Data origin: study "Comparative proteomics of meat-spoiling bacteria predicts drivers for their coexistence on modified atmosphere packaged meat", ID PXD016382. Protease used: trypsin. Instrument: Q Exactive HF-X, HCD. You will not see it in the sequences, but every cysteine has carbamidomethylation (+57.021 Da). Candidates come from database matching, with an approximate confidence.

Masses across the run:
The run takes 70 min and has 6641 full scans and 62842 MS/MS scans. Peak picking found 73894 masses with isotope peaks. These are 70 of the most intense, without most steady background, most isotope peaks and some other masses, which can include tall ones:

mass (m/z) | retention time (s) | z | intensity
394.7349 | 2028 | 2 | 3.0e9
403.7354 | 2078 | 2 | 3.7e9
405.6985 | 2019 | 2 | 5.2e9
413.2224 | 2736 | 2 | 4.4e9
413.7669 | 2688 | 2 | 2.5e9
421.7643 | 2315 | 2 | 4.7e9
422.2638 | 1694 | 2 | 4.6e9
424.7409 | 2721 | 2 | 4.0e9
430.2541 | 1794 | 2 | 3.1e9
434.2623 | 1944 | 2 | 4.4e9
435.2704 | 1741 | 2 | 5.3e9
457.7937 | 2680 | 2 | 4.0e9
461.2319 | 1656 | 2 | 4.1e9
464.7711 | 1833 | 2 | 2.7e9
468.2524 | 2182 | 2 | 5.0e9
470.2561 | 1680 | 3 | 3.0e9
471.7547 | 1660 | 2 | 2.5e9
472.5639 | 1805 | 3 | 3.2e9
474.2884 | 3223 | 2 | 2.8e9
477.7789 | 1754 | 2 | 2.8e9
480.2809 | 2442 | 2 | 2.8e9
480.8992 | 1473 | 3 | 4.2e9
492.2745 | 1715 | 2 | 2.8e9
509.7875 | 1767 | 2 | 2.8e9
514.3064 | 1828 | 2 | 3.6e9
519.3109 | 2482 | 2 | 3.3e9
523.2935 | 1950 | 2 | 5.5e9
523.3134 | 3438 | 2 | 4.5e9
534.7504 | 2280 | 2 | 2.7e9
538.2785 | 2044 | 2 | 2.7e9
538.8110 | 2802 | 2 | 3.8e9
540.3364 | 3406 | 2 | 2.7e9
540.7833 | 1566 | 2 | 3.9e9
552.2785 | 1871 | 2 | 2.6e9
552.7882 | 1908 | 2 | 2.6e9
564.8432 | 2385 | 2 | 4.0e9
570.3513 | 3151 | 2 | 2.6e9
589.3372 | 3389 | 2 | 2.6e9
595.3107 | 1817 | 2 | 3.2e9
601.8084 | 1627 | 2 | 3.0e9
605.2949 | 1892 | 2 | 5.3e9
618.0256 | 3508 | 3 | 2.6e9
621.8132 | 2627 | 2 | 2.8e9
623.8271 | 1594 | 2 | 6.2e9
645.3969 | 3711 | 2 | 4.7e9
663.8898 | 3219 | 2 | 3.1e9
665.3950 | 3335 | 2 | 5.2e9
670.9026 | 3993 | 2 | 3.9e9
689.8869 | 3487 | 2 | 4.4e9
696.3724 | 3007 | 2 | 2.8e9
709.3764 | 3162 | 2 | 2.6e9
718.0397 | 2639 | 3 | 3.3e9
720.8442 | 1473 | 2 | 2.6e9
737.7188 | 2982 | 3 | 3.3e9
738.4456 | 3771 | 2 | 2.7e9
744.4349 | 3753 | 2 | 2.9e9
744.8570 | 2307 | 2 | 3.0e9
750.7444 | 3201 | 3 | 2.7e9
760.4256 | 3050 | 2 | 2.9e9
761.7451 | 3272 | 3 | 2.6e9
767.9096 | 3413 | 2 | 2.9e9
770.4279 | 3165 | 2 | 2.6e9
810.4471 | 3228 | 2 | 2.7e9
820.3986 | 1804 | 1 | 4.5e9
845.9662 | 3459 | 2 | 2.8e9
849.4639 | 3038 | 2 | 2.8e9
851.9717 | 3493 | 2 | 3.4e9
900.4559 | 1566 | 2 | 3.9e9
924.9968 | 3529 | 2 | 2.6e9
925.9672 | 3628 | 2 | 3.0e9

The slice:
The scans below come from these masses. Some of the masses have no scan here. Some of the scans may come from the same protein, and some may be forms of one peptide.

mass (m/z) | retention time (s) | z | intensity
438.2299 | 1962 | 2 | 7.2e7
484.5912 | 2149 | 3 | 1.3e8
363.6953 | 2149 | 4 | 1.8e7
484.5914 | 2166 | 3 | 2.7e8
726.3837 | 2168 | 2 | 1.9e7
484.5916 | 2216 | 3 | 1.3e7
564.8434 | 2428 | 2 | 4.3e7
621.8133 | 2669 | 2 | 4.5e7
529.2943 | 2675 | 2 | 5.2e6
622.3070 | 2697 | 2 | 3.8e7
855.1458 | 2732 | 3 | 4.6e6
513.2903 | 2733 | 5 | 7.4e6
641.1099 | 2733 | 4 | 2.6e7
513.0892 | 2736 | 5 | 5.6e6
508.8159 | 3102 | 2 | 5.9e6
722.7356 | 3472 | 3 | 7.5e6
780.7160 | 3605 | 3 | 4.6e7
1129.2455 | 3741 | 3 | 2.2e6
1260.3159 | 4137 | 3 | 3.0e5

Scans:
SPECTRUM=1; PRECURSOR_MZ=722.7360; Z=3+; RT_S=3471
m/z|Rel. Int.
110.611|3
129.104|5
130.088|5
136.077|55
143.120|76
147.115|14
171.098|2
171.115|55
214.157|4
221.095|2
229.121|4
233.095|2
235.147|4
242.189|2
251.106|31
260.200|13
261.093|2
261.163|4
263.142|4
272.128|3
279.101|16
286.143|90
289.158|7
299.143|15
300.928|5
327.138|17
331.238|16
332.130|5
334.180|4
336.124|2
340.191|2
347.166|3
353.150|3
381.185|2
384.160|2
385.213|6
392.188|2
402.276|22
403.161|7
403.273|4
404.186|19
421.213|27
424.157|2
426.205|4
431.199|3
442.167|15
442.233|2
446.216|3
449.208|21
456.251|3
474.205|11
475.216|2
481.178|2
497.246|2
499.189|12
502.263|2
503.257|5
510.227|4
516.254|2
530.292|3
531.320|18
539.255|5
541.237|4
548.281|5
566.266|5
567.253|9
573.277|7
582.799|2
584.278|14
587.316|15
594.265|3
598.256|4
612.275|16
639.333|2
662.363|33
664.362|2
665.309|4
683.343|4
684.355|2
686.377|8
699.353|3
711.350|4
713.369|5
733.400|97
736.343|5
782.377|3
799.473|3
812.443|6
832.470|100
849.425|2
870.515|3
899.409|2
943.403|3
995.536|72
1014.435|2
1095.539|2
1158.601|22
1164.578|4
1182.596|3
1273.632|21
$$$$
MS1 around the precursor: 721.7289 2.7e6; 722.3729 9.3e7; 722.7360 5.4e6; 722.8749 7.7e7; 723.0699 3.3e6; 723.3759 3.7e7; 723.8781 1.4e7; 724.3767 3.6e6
Candidate sequences:
* DISFHVLPGESIALVGPTGAGK picked at isotope +1 | 90%
Source protein: ABC transporter ATP-binding protein (RAK27_02475, A0AAW9JZD7)
Peak assignments: 587.316 is y7, 147.115 is y1, 686.377 is y8, 812.443 is b7, 129.104 is y1-H2O, 548.281 is b10²⁺, 130.088 is y1-NH3, 229.121 is b2, 1164.578 is b11-H2O, 530.292 is y6, 799.473 is y9, 870.515 is y10, 699.353 is b6, 1182.596 is b11, 639.333 is b12-H2O²⁺, 582.799 is b11-H2O²⁺, 1095.539 is b10

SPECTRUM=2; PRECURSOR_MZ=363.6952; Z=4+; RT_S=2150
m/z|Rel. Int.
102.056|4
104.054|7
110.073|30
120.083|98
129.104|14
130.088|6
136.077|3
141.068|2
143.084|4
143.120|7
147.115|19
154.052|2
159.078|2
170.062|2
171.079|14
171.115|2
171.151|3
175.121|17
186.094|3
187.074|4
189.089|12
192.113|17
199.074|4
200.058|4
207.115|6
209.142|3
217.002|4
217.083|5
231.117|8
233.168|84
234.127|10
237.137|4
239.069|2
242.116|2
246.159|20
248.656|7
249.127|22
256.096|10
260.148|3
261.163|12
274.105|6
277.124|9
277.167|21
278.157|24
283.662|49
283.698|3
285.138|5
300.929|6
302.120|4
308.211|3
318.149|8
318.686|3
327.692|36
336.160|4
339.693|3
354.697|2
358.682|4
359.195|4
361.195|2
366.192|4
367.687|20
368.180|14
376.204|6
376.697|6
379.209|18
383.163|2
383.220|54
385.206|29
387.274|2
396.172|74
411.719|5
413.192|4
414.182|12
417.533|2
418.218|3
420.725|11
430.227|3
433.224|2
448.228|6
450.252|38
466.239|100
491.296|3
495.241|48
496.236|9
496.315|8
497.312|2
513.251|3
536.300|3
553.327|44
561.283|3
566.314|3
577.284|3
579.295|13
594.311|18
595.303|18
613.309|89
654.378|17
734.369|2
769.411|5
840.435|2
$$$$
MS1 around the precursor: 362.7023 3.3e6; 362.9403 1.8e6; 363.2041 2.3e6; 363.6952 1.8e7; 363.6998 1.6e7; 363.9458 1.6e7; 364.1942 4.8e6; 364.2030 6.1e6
Candidate sequences:
* EFHVVADTGIHAR | 99%
Source protein: Phosphocarrier protein HPr (RAK27_07445, A0AAW9JPW0)
Peak assignments: 120.083 is imm. F, 396.172 is b3-H2O, 383.220 is y3, 495.241 is b4-H2O, 553.327 is y5, 327.692 is y6²⁺, 110.073 is imm. H, 385.206 is y7²⁺, 249.127 is a2, 277.167 is y5²⁺, 246.159 is y2, 594.311 is b5-H2O, 192.113 is y3²⁺, 654.378 is y6, 175.121 is y1, 189.089 is int DT-CO, 414.182 is b3, 420.725 is y8²⁺, 256.096 is int DTG-H2O, 277.124 is b2, 143.120 is int VA-CO, 248.656 is y4²⁺, 376.697 is y7-NH3²⁺, 376.204 is y7-H2O²⁺, 274.105 is int DTG, 769.411 is y7, 217.083 is int DT, 285.138 is int FH, 411.719 is y8-H2O²⁺, 102.056 is a1, 237.137 is int HV, 187.074 is int AD, 359.195 is precursor-H2O⁴⁺, 199.074 is int DT-H2O, 366.192 is y3-NH3, 513.251 is b4, 318.686 is y6-H2O²⁺, 536.300 is y5-NH3, 209.142 is int HV-CO, 159.078 is int TG, 171.115 is int VA, 141.068 is int TG-H2O, 840.435 is y8

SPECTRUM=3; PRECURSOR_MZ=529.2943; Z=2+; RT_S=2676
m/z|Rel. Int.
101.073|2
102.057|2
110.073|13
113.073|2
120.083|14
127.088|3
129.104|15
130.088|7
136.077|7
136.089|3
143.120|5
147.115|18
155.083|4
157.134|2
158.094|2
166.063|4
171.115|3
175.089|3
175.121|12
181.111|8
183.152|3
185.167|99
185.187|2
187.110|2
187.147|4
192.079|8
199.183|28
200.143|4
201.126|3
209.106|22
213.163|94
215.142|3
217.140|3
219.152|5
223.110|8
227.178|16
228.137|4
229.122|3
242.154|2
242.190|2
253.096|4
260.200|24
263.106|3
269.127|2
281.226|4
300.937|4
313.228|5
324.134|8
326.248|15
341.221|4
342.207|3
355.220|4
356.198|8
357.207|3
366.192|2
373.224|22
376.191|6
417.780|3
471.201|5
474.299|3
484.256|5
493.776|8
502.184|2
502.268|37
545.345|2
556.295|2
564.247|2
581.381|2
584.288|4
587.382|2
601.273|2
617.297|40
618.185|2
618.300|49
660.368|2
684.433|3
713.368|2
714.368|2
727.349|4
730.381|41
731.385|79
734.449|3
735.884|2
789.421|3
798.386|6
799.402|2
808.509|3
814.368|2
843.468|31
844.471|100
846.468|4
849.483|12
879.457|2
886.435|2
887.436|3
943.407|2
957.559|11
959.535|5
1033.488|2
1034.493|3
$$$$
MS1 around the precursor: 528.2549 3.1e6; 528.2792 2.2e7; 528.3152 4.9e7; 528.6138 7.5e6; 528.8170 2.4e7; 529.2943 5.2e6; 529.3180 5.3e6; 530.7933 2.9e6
Candidate sequences:
* AHDFIVDLK | 90%
Source protein: ABC transporter ATP-binding protein (RAK27_02475, A0AAW9JZD7)
Peak assignments: 260.200 is y2, 209.106 is b2, 147.115 is y1, 129.104 is y1-H2O, 120.083 is imm. F, 110.073 is imm. H, 849.483 is y7, 324.134 is b3, 181.111 is a2, 493.776 is y8²⁺, 130.088 is y1-NH3, 798.386 is b7, 471.201 is b4, 584.288 is b5, 734.449 is y6, 474.299 is y4, 242.190 is y2-H2O, 556.295 is a5, 587.382 is y5

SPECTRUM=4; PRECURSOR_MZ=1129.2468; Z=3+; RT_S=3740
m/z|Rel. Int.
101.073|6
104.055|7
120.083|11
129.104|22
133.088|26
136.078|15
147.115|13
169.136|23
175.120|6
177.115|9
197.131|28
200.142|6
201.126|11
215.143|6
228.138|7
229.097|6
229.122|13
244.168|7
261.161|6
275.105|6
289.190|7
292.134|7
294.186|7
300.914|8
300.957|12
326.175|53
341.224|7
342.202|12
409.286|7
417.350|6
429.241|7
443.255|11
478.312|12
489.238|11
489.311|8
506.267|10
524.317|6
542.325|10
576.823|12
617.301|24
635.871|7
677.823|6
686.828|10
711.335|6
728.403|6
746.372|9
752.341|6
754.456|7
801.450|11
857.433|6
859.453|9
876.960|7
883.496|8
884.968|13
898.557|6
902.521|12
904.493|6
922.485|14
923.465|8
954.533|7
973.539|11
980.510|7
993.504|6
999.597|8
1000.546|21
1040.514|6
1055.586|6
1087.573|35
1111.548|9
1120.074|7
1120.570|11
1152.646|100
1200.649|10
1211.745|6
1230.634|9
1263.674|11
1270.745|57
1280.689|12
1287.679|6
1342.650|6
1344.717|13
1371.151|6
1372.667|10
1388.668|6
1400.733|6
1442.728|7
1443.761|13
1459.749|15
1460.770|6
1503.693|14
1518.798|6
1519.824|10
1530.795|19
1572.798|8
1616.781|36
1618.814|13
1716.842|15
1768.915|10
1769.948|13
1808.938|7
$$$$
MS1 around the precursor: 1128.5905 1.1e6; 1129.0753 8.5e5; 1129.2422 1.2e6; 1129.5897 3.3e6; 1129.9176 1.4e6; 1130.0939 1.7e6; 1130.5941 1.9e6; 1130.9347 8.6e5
Candidate sequences: unassigned

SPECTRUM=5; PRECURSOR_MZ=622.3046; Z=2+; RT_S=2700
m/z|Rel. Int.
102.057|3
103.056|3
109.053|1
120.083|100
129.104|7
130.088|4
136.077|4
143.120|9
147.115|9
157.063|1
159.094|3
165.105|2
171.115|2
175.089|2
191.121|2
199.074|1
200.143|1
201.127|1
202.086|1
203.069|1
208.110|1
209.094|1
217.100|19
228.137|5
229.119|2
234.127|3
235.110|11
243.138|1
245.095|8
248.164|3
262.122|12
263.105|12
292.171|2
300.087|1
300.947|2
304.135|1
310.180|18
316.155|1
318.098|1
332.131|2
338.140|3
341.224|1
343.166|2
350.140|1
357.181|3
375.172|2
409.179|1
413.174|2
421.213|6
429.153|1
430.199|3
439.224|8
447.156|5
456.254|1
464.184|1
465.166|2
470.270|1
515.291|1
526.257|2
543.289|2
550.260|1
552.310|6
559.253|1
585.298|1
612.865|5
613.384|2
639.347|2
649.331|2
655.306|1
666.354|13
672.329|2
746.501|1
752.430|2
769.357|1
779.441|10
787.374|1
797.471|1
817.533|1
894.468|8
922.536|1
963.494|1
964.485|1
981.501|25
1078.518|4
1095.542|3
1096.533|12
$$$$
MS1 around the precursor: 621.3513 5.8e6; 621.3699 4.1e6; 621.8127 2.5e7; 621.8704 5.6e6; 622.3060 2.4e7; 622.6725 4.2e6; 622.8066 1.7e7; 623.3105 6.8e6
Candidate sequences:
* FN(deam)SDINLEYK | 98%
Source protein: Phosphocarrier protein HPr (RAK27_07445, A0AAW9JPW0)
Peak assignments: 120.083 is imm. F, 981.501 is y8, 310.180 is y2, 666.354 is y5, 1096.533 is y9, 263.105 is b2, 235.110 is a2, 779.441 is y6, 147.115 is y1, 439.224 is y3, 894.468 is y7, 245.095 is b2-H2O, 129.104 is y1-H2O, 421.213 is y3-H2O, 552.310 is y4, 228.137 is int IN, 447.156 is b4-H2O, 1078.518 is y9-H2O, 136.077 is imm. Y, 130.088 is y1-NH3, 357.181 is int NLE, 102.057 is imm. E, 430.199 is int SDIN, 465.166 is b4, 229.119 is int DI, 292.171 is y2-H2O, 343.166 is int DIN, 649.331 is y5-NH3, 332.131 is b3-H2O, 203.069 is int N(deam)S, 243.138 is int LE, 201.127 is int DI-CO, 350.140 is b3, 200.143 is int IN-CO, 456.254 is int DINL, 318.098 is int N(deam)SD, 316.155 is int SDI, 963.494 is y8-H2O, 787.374 is b7-H2O, 470.270 is int INLE, 341.224 is int INL, 300.087 is int N(deam)SD-H2O

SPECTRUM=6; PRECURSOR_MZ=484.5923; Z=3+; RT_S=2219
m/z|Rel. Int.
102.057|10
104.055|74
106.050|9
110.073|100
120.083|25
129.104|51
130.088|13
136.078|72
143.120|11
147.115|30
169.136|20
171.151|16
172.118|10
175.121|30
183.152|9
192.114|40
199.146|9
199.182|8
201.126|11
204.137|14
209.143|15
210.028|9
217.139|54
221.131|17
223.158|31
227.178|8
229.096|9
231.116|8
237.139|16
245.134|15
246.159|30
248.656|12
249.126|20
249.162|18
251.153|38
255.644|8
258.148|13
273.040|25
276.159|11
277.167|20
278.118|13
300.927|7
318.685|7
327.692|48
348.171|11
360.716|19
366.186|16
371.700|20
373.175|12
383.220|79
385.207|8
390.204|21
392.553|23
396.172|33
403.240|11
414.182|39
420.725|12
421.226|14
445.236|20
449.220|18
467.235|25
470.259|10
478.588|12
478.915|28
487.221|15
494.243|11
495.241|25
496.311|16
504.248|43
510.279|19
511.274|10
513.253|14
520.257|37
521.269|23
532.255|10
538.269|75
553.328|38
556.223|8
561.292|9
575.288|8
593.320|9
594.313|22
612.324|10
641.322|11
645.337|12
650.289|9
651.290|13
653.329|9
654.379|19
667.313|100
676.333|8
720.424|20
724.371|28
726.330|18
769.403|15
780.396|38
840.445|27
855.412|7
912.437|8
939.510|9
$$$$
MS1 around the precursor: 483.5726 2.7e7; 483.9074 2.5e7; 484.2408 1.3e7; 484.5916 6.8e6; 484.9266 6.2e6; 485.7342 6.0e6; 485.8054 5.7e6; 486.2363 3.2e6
Same neutral mass as scan 2, in a different charge state. Shared peaks include scan 2's y5, y5²⁺, y6, y6²⁺, y7, y7²⁺, y8 and y8²⁺.
Candidate sequences:
* EFHVVADTGIHAR | 99%
Source protein: Phosphocarrier protein HPr (RAK27_07445, A0AAW9JPW0)
Peak assignments: 110.073 is imm. H, 383.220 is y3, 327.692 is y6²⁺, 192.114 is y3²⁺, 414.182 is b3, 553.328 is y5, 396.172 is b3-H2O, 246.159 is y2, 175.121 is y1, 478.915 is precursor-NH3³⁺, 840.445 is y8, 495.241 is b4-H2O, 120.083 is imm. F, 392.553 is y11³⁺, 594.313 is b5-H2O, 277.167 is y5²⁺, 249.126 is a2, 654.379 is y6, 769.403 is y7, 513.253 is b4, 478.588 is precursor-H2O³⁺, 420.725 is y8²⁺, 248.656 is y4²⁺, 102.057 is a1, 470.259 is y9²⁺, 612.324 is b5, 939.510 is y9, 385.207 is y7²⁺, 318.685 is y6-H2O²⁺

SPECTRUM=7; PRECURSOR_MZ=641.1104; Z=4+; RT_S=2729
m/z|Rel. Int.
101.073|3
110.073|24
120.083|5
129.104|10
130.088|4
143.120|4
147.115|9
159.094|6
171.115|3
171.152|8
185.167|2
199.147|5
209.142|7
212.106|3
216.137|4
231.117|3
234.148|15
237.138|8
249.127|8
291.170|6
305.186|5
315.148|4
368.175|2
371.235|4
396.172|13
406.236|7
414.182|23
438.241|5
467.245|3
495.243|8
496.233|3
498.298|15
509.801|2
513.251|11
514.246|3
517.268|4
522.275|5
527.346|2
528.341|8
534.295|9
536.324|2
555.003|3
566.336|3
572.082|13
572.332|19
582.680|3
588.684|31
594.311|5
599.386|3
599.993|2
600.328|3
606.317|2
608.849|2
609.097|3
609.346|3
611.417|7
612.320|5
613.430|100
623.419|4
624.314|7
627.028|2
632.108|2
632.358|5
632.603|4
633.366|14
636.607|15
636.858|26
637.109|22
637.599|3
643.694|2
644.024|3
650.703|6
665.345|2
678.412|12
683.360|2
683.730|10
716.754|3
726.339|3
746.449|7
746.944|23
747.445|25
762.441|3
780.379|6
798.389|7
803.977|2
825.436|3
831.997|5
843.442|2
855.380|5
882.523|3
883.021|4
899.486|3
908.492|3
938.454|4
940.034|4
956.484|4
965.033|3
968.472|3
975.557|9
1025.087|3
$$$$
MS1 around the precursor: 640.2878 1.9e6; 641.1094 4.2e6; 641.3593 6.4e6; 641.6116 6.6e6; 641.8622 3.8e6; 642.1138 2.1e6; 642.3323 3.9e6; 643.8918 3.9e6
Relative to scan 6, this peptide measures about 1109.66 Da heavier. Recurring here: scan 6's b3, b4 and b5. Shifted by that mass, divided by the ion's charge: scan 6's y3²⁺ to 746.944 (y14²⁺ here), y5²⁺ to 831.997 (y16²⁺ here), y6²⁺ to 882.523 (y17²⁺ here), y7²⁺ to 940.034 (y18²⁺ here), y8²⁺ to 975.557 (y19²⁺ here).
Candidate sequences:
* EFHVVADTGIHARPATLLVQTASK | 99%
Source protein: Phosphocarrier protein HPr (RAK27_07445, A0AAW9JPW0)
Peak assignments: 588.684 is y17³⁺, 636.858 is precursor-NH3⁴⁺, 747.445 is y14²⁺ iso1, 110.073 is imm. H, 746.944 is y14²⁺, 414.182 is b3, 637.109 is precursor-NH3⁴⁺ iso1, 572.332 is y22⁴⁺ iso1, 234.148 is y2, 636.607 is precursor-H2O⁴⁺, 498.298 is y14³⁺, 633.366 is y6, 572.082 is y22⁴⁺, 396.172 is b3-H2O, 678.412 is y13²⁺, 513.251 is b4, 683.730 is y20³⁺, 129.104 is y1-H2O, 534.295 is y5, 147.115 is y1, 975.557 is y19²⁺, 237.138 is int HV, 495.243 is b4-H2O, 249.127 is a2, 171.152 is int VV-CO, 798.389 is b7, 746.449 is y7, 209.142 is int HV-CO, 406.236 is y4, 780.379 is b7-H2O, 650.703 is y19³⁺, 612.320 is b5, 594.311 is b5-H2O, 120.083 is imm. F, 305.186 is y3, 831.997 is y16²⁺, 199.147 is int VV, 216.137 is y2-H2O, 130.088 is y1-NH3, 883.021 is y17²⁺ iso1, 143.120 is int VA-CO, 938.454 is b9-H2O, 517.268 is y5-NH3, 940.034 is y18²⁺, 716.754 is y21³⁺, 609.346 is y23⁴⁺ iso2, 1025.087 is y20²⁺, 101.073 is imm. Q, 171.115 is int VA, 609.097 is y23⁴⁺ iso1, 762.441 is y22³⁺, 644.024 is b18³⁺ iso1, 899.486 is b17-H2O²⁺, 555.003 is y16³⁺, 908.492 is b17²⁺, 965.033 is b18²⁺, 882.523 is y17²⁺, 683.360 is b6, 608.849 is y23⁴⁺, 843.442 is b16-NH3²⁺, 665.345 is b6-H2O, 627.028 is y18³⁺, 643.694 is b18³⁺

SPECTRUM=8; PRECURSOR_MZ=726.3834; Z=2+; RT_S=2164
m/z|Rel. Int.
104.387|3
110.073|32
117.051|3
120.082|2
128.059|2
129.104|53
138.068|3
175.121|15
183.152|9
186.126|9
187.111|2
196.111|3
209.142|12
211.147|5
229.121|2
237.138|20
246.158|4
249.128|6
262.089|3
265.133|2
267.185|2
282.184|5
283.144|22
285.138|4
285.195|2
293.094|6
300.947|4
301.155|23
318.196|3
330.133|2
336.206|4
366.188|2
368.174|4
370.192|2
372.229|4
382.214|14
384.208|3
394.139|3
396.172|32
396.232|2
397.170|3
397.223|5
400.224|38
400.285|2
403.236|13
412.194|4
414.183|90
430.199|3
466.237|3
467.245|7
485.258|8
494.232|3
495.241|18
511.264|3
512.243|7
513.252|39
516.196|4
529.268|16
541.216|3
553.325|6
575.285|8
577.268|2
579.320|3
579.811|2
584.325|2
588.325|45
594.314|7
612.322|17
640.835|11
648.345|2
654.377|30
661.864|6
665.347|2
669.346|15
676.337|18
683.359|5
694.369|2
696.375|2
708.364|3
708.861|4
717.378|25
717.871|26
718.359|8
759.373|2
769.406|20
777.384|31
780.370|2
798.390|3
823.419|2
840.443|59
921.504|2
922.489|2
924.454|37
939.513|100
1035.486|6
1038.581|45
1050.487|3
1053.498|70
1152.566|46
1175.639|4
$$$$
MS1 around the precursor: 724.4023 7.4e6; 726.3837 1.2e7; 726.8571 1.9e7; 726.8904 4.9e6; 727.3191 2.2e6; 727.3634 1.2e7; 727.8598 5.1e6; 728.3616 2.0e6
Same neutral mass as scan 2, at another charge and at about the same time. Shared peaks include that scan's b3, b4, y1, y2, y5, y6, y7 and y8.
Candidate sequences:
* EFHVVADTGIHAR | 99%
Source protein: Phosphocarrier protein HPr (RAK27_07445, A0AAW9JPW0)
Peak assignments: 939.513 is y9, 414.183 is b3, 840.443 is y8, 588.325 is y11²⁺, 1038.581 is y10, 513.252 is b4, 396.172 is b3-H2O, 110.073 is imm. H, 654.377 is y6, 717.871 is precursor-NH3²⁺, 717.378 is precursor-H2O²⁺, 237.138 is int HV, 769.406 is y7, 495.241 is b4-H2O, 612.322 is b5, 175.121 is y1, 209.142 is int HV-CO, 485.258 is a4, 594.314 is b5-H2O, 553.325 is y5, 249.128 is a2, 661.864 is y12²⁺, 683.359 is b6, 246.158 is y2, 336.206 is int HVV, 1175.639 is y11, 285.138 is int FH, 384.208 is int FHV, 798.390 is b7, 579.320 is y11-H2O²⁺, 579.811 is y11-NH3²⁺, 922.489 is y9-NH3, 823.419 is y8-NH3, 584.325 is a5, 780.370 is b7-H2O, 921.504 is y9-H2O, 120.082 is imm. F, 665.347 is b6-H2O

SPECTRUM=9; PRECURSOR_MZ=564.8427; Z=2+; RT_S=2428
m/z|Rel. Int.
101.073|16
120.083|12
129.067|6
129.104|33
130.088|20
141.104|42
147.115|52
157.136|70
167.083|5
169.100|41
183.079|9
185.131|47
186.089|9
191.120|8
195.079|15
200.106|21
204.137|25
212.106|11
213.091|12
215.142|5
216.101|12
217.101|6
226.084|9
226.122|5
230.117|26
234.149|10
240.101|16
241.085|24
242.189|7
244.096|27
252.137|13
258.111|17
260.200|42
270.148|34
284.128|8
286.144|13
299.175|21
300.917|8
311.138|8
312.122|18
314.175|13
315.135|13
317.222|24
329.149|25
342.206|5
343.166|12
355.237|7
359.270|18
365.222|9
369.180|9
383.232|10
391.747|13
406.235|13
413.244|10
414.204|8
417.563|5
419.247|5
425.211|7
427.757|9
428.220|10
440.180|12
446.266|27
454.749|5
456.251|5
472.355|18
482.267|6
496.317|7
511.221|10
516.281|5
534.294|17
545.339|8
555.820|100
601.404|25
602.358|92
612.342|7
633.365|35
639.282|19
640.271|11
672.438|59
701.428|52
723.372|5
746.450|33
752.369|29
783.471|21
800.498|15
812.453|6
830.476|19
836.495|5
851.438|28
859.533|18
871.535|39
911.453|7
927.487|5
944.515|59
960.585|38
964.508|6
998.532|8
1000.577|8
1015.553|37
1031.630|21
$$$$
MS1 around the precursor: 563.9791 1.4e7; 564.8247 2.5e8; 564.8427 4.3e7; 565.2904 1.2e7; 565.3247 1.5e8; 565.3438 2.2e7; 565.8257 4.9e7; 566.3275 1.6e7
Compared with scan 7, the neutral mass is about 1432.74 Da lighter. Shared peaks include scan 7's y1, y2, y4, y5, y6 and y7.
Candidate sequences:
* PATLLVQTASK | 99%
Source protein: Phosphocarrier protein HPr (RAK27_07445, A0AAW9JPW0)
Peak assignments: 147.115 is y1, 141.104 is a2, 169.100 is b2, 960.585 is y9, 633.365 is y6, 270.148 is b3, 129.104 is y1-H2O, 746.450 is y7, 1031.630 is y10, 130.088 is y1-NH3, 859.533 is y8, 534.294 is y5, 101.073 is imm. Q, 252.137 is b3-H2O, 406.235 is y4, 383.232 is b4, 234.149 is y2, 365.222 is b4-H2O, 496.317 is b5, 355.237 is a4, 516.281 is y5-H2O

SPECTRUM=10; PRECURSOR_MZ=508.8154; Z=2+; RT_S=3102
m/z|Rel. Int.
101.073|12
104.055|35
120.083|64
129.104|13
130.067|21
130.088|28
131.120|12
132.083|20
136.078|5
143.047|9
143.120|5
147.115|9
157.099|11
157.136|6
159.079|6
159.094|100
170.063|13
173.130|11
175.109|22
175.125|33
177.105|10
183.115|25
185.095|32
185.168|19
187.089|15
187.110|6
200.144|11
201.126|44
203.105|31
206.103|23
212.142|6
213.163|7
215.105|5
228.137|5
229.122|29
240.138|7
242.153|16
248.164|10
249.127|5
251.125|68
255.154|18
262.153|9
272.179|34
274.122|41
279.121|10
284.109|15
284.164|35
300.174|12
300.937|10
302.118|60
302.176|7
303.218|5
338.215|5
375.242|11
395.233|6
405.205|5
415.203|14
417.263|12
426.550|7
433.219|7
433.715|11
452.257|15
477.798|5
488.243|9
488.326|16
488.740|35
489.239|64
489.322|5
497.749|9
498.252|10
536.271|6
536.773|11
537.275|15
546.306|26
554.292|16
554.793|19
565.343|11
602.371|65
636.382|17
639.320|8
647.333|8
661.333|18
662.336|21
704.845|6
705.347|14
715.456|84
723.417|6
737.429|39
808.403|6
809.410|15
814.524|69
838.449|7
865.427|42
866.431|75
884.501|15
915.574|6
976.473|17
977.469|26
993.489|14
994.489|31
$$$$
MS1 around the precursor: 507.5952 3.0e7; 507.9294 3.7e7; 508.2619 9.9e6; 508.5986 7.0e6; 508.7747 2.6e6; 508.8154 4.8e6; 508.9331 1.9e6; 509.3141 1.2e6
Candidate sequences:
* TTVINLLSR | 99%
Source protein: ABC transporter ATP-binding protein (RAK27_02475, A0AAW9JZD7)
Peak assignments: 715.456 is y6, 814.524 is y7, 602.371 is y5, 284.164 is b3-H2O, 185.095 is b2-H2O, 203.105 is b2, 175.109 is a2, 488.326 is y4, 375.242 is y3, 262.153 is y2, 302.176 is b3, 915.574 is y8
Probably co-isolated: MFTALGFTK (2+), giving 147.115 is y1, 248.164 is y2, 279.121 is b2, 395.233 is y3, 452.257 is y4, 565.343 is y5, 636.382 is y6, 737.429 is y7, 884.501 is y8

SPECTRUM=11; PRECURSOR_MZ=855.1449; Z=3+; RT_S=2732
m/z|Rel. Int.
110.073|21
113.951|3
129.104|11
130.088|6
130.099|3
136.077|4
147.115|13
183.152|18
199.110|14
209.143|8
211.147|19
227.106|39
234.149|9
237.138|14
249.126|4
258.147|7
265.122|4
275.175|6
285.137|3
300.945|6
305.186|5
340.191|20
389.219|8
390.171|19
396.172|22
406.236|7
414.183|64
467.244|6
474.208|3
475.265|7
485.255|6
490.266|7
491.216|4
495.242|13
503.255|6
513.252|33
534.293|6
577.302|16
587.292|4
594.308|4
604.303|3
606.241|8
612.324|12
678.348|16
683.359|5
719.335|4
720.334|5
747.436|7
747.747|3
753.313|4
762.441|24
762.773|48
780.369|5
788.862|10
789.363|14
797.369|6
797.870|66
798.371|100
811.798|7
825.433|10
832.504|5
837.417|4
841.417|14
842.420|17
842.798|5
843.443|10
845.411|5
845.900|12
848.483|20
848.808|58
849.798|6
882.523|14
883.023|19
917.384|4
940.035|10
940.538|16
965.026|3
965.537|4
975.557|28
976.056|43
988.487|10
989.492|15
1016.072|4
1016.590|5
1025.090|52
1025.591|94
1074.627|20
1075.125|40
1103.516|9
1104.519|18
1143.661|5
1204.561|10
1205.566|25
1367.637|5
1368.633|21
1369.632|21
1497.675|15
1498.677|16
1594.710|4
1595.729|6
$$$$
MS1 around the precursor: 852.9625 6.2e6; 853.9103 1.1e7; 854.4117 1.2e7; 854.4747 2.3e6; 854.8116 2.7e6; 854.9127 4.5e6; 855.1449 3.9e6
Candidate sequences:
* EFHVVADTGIHARPATLLVQTASK picked at isotope +2 | 90%
Source protein: Phosphocarrier protein HPr (RAK27_07445, A0AAW9JPW0)
Peak assignments: 1025.591 is y20²⁺ iso1, 414.183 is b3, 848.808 is precursor-NH3³⁺, 1025.090 is y20²⁺, 762.773 is y22³⁺ iso1, 976.056 is y19²⁺ iso1, 1075.125 is y21²⁺ iso1, 513.252 is b4, 975.557 is y19²⁺, 762.441 is y22³⁺, 396.172 is b3-H2O, 110.073 is imm. H, 1074.627 is y21²⁺, 848.483 is precursor-H2O³⁺, 883.023 is y17²⁺ iso1, 940.538 is y18²⁺ iso1, 882.523 is y17²⁺, 147.115 is y1, 495.242 is b4-H2O, 612.324 is b5, 129.104 is y1-H2O, 843.443 is b16-NH3²⁺, 940.035 is y18²⁺, 234.149 is y2, 406.236 is y4, 485.255 is a4, 130.088 is y1-NH3, 534.293 is y5, 305.186 is y3, 683.359 is b6, 594.308 is b5-H2O, 249.126 is a2, 965.026 is b18²⁺

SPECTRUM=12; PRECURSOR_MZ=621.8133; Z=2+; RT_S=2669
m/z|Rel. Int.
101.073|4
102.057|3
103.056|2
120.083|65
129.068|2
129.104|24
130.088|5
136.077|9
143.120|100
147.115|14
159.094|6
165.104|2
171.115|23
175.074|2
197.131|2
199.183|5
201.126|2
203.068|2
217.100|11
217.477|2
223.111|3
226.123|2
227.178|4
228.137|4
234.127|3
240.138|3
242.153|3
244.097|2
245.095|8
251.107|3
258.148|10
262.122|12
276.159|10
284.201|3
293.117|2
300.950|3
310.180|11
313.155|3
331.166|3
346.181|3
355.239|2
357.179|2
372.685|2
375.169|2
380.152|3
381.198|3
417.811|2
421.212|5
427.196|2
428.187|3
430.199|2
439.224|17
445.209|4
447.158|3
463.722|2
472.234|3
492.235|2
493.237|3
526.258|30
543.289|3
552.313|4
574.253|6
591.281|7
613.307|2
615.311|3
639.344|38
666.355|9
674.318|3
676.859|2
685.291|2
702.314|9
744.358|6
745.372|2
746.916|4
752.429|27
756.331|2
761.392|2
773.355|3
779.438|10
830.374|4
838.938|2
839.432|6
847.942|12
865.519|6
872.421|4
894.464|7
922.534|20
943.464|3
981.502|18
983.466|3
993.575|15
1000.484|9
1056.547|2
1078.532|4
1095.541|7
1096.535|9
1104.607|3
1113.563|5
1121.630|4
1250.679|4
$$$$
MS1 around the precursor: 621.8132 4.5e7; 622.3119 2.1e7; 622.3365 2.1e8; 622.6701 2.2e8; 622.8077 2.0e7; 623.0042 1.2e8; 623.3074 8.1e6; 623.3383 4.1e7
Against scan 5, this peptide measures about 0.98 Da lighter. Shared peaks include scan 5's y1, y2, y3, y4, y5, y6, y7 and y8. Shifted by that mass: that scan's b2 to 262.122, y9 to 1095.541.
Candidate sequences:
* FNSDINLEYK | 99%
Source protein: Phosphocarrier protein HPr (RAK27_07445, A0AAW9JPW0)
Peak assignments: 120.083 is imm. F, 129.104 is y1-H2O, 981.502 is y8, 439.224 is y3, 147.115 is y1, 262.122 is b2, 310.180 is y2, 779.438 is y6, 136.077 is imm. Y, 1096.535 is y9 iso1, 666.355 is y5, 245.095 is b2-NH3, 894.464 is y7, 1095.541 is y9, 130.088 is y1-NH3, 421.212 is y3-H2O, 552.313 is y4, 102.057 is imm. E, 447.158 is b4-NH3, 234.127 is a2, 357.179 is int NLE, 430.199 is int NSDI
Probably co-isolated: GISDKNEQAGLILSYEK (3+), giving 171.115 is b2, 258.148 is b3, 276.159 is y2, 526.258 is y4, 639.344 is y5, 744.358 is b7, 752.429 is y6, 865.519 is y7, 872.421 is b8, 922.534 is y8, 943.464 is b9, 993.575 is y9, 1000.484 is b10, 1113.563 is b11, 1121.630 is y10, 1250.679 is y11

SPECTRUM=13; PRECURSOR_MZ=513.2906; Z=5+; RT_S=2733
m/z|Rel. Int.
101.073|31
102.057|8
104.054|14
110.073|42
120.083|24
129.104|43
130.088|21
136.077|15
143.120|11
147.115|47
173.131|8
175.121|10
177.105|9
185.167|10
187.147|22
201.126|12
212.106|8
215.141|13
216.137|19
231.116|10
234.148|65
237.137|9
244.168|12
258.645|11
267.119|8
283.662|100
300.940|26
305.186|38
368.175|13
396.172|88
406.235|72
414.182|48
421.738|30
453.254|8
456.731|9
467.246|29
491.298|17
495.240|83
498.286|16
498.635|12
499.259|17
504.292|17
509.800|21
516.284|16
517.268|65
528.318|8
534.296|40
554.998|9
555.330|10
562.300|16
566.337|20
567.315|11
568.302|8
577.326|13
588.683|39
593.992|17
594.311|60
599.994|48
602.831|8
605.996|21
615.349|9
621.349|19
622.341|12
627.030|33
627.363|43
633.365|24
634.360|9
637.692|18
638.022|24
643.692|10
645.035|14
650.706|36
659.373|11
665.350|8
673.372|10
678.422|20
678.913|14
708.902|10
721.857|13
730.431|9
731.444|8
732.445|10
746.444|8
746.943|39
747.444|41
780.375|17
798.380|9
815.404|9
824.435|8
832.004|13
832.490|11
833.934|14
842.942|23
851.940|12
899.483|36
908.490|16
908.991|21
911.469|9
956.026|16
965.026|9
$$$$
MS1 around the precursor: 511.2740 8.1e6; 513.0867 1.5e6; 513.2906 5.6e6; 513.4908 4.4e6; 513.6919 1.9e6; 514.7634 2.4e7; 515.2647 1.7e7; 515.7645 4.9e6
Candidate sequences:
* EFHVVADTGIHARPATLLVQTASK picked at isotope +1 | 99%
Source protein: Phosphocarrier protein HPr (RAK27_07445, A0AAW9JPW0)
Peak assignments: 396.172 is b3-H2O, 495.240 is b4-H2O, 406.235 is y4, 517.268 is y5-NH3, 234.148 is y2, 594.311 is b5-H2O, 414.182 is b3, 147.115 is y1, 627.363 is y18³⁺ iso1, 129.104 is y1-H2O, 110.073 is imm. H, 747.444 is y14²⁺ iso1, 534.296 is y5, 746.943 is y14²⁺, 588.683 is y17³⁺, 305.186 is y3, 650.706 is y19³⁺, 899.483 is b17-H2O²⁺, 627.030 is y18³⁺, 101.073 is imm. Q, 120.083 is imm. F, 633.365 is y6, 842.942 is b16-H2O²⁺, 187.147 is int TL-CO, 908.991 is b17²⁺ iso1, 605.996 is b17³⁺, 130.088 is y1-NH3, 216.137 is y2-H2O, 780.375 is b7-H2O, 908.490 is b17²⁺, 516.284 is y5-H2O, 956.026 is b18-H2O²⁺, 215.141 is int TL, 832.004 is y16²⁺, 851.940 is b16²⁺, 258.645 is y5-H2O²⁺, 555.330 is y16³⁺ iso1, 643.692 is b18³⁺, 554.998 is y16³⁺, 965.026 is b18²⁺, 237.137 is int HV, 615.349 is y6-H2O, 798.380 is b7, 102.057 is a1, 746.444 is y7, 568.302 is b16³⁺, 665.350 is b6-H2O

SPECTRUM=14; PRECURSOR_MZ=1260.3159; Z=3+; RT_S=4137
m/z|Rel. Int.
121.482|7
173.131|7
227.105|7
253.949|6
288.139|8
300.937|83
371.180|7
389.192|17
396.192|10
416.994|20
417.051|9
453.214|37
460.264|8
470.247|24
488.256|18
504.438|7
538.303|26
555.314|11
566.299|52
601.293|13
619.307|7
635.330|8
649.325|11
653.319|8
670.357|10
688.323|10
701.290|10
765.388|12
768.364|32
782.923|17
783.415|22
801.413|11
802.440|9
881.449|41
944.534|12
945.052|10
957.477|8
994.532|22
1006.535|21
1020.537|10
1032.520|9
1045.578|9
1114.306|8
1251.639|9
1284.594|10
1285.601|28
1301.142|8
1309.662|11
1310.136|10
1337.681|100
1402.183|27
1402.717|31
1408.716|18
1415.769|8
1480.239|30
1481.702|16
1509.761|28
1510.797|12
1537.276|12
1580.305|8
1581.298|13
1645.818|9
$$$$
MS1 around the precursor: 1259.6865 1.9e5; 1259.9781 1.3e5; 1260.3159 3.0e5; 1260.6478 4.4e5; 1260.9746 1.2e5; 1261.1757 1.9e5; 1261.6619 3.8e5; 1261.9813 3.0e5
Candidate sequences:
* SIMGVMSLGVGQGADVVITAEGADEAEAIAGIEETMKK picked at isotope +1 | 60%
Source protein: Phosphocarrier protein HPr (RAK27_07445, A0AAW9JPW0), if the peptide is right
Peak assignments: 1480.239 is y30²⁺, 1402.183 is y28²⁺, 470.247 is b5-H2O, 1006.535 is y9, 488.256 is b5, 389.192 is b4, 601.293 is b6-H2O, 765.388 is y6, 1309.662 is y26²⁺, 801.413 is b8-H2O, 688.323 is b7-H2O, 1032.520 is b11, 1645.818 is y33²⁺, 957.477 is b10-H2O, 1580.305 is y32²⁺, 288.139 is int MGV, 1301.142 is y26-NH3²⁺, 460.264 is a5, 173.131 is a2, 371.180 is b4-H2O, 619.307 is y5-NH3

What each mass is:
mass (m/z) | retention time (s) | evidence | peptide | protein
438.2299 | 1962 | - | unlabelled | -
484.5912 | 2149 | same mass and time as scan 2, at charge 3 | EFHVVADTGIHAR | Phosphocarrier protein HPr (A0AAW9JPW0)
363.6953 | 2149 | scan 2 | EFHVVADTGIHAR | Phosphocarrier protein HPr (A0AAW9JPW0)
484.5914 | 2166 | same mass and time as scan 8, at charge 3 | EFHVVADTGIHAR | Phosphocarrier protein HPr (A0AAW9JPW0)
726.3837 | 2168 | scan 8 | EFHVVADTGIHAR | Phosphocarrier protein HPr (A0AAW9JPW0)
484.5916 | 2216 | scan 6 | EFHVVADTGIHAR | Phosphocarrier protein HPr (A0AAW9JPW0)
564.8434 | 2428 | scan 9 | PATLLVQTASK | Phosphocarrier protein HPr (A0AAW9JPW0)
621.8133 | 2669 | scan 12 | FNSDINLEYK | Phosphocarrier protein HPr (A0AAW9JPW0)
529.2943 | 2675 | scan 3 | AHDFIVDLK | ABC transporter ATP-binding protein (A0AAW9JZD7)
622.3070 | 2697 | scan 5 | FN(deam)SDINLEYK | Phosphocarrier protein HPr (A0AAW9JPW0)
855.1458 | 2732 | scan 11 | EFHVVADTGIHARPATLLVQTASK picked at isotope +2 | Phosphocarrier protein HPr (A0AAW9JPW0)
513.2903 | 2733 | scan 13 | EFHVVADTGIHARPATLLVQTASK picked at isotope +1 | Phosphocarrier protein HPr (A0AAW9JPW0)
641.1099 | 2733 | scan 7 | EFHVVADTGIHARPATLLVQTASK | Phosphocarrier protein HPr (A0AAW9JPW0)
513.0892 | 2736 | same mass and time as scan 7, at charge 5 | EFHVVADTGIHARPATLLVQTASK | Phosphocarrier protein HPr (A0AAW9JPW0)
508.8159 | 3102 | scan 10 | TTVINLLSR | ABC transporter ATP-binding protein (A0AAW9JZD7)
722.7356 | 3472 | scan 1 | DISFHVLPGESIALVGPTGAGK picked at isotope +1 | ABC transporter ATP-binding protein (A0AAW9JZD7)
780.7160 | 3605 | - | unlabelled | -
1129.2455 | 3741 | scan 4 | unlabelled | -
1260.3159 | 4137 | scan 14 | SIMGVMSLGVGQGADVVITAEGADEAEAIAGIEETMKK picked at isotope +1 (uncertain) | Phosphocarrier protein HPr (A0AAW9JPW0), if the peptide is right

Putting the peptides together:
- Scans 1, 3 and 10: 3 peptides of ABC transporter ATP-binding protein (RAK27_02475, A0AAW9JZD7). These scans cover residues 369-399 and 466-474 of its 593 residues.
- Scans 2, 5, 6, 7, 8, 9, 11, 12 and 13: 4 peptides of Phosphocarrier protein HPr (RAK27_07445, A0AAW9JPW0). These scans cover residues 5-38 of its 88 residues. Scan 14 may belong here too.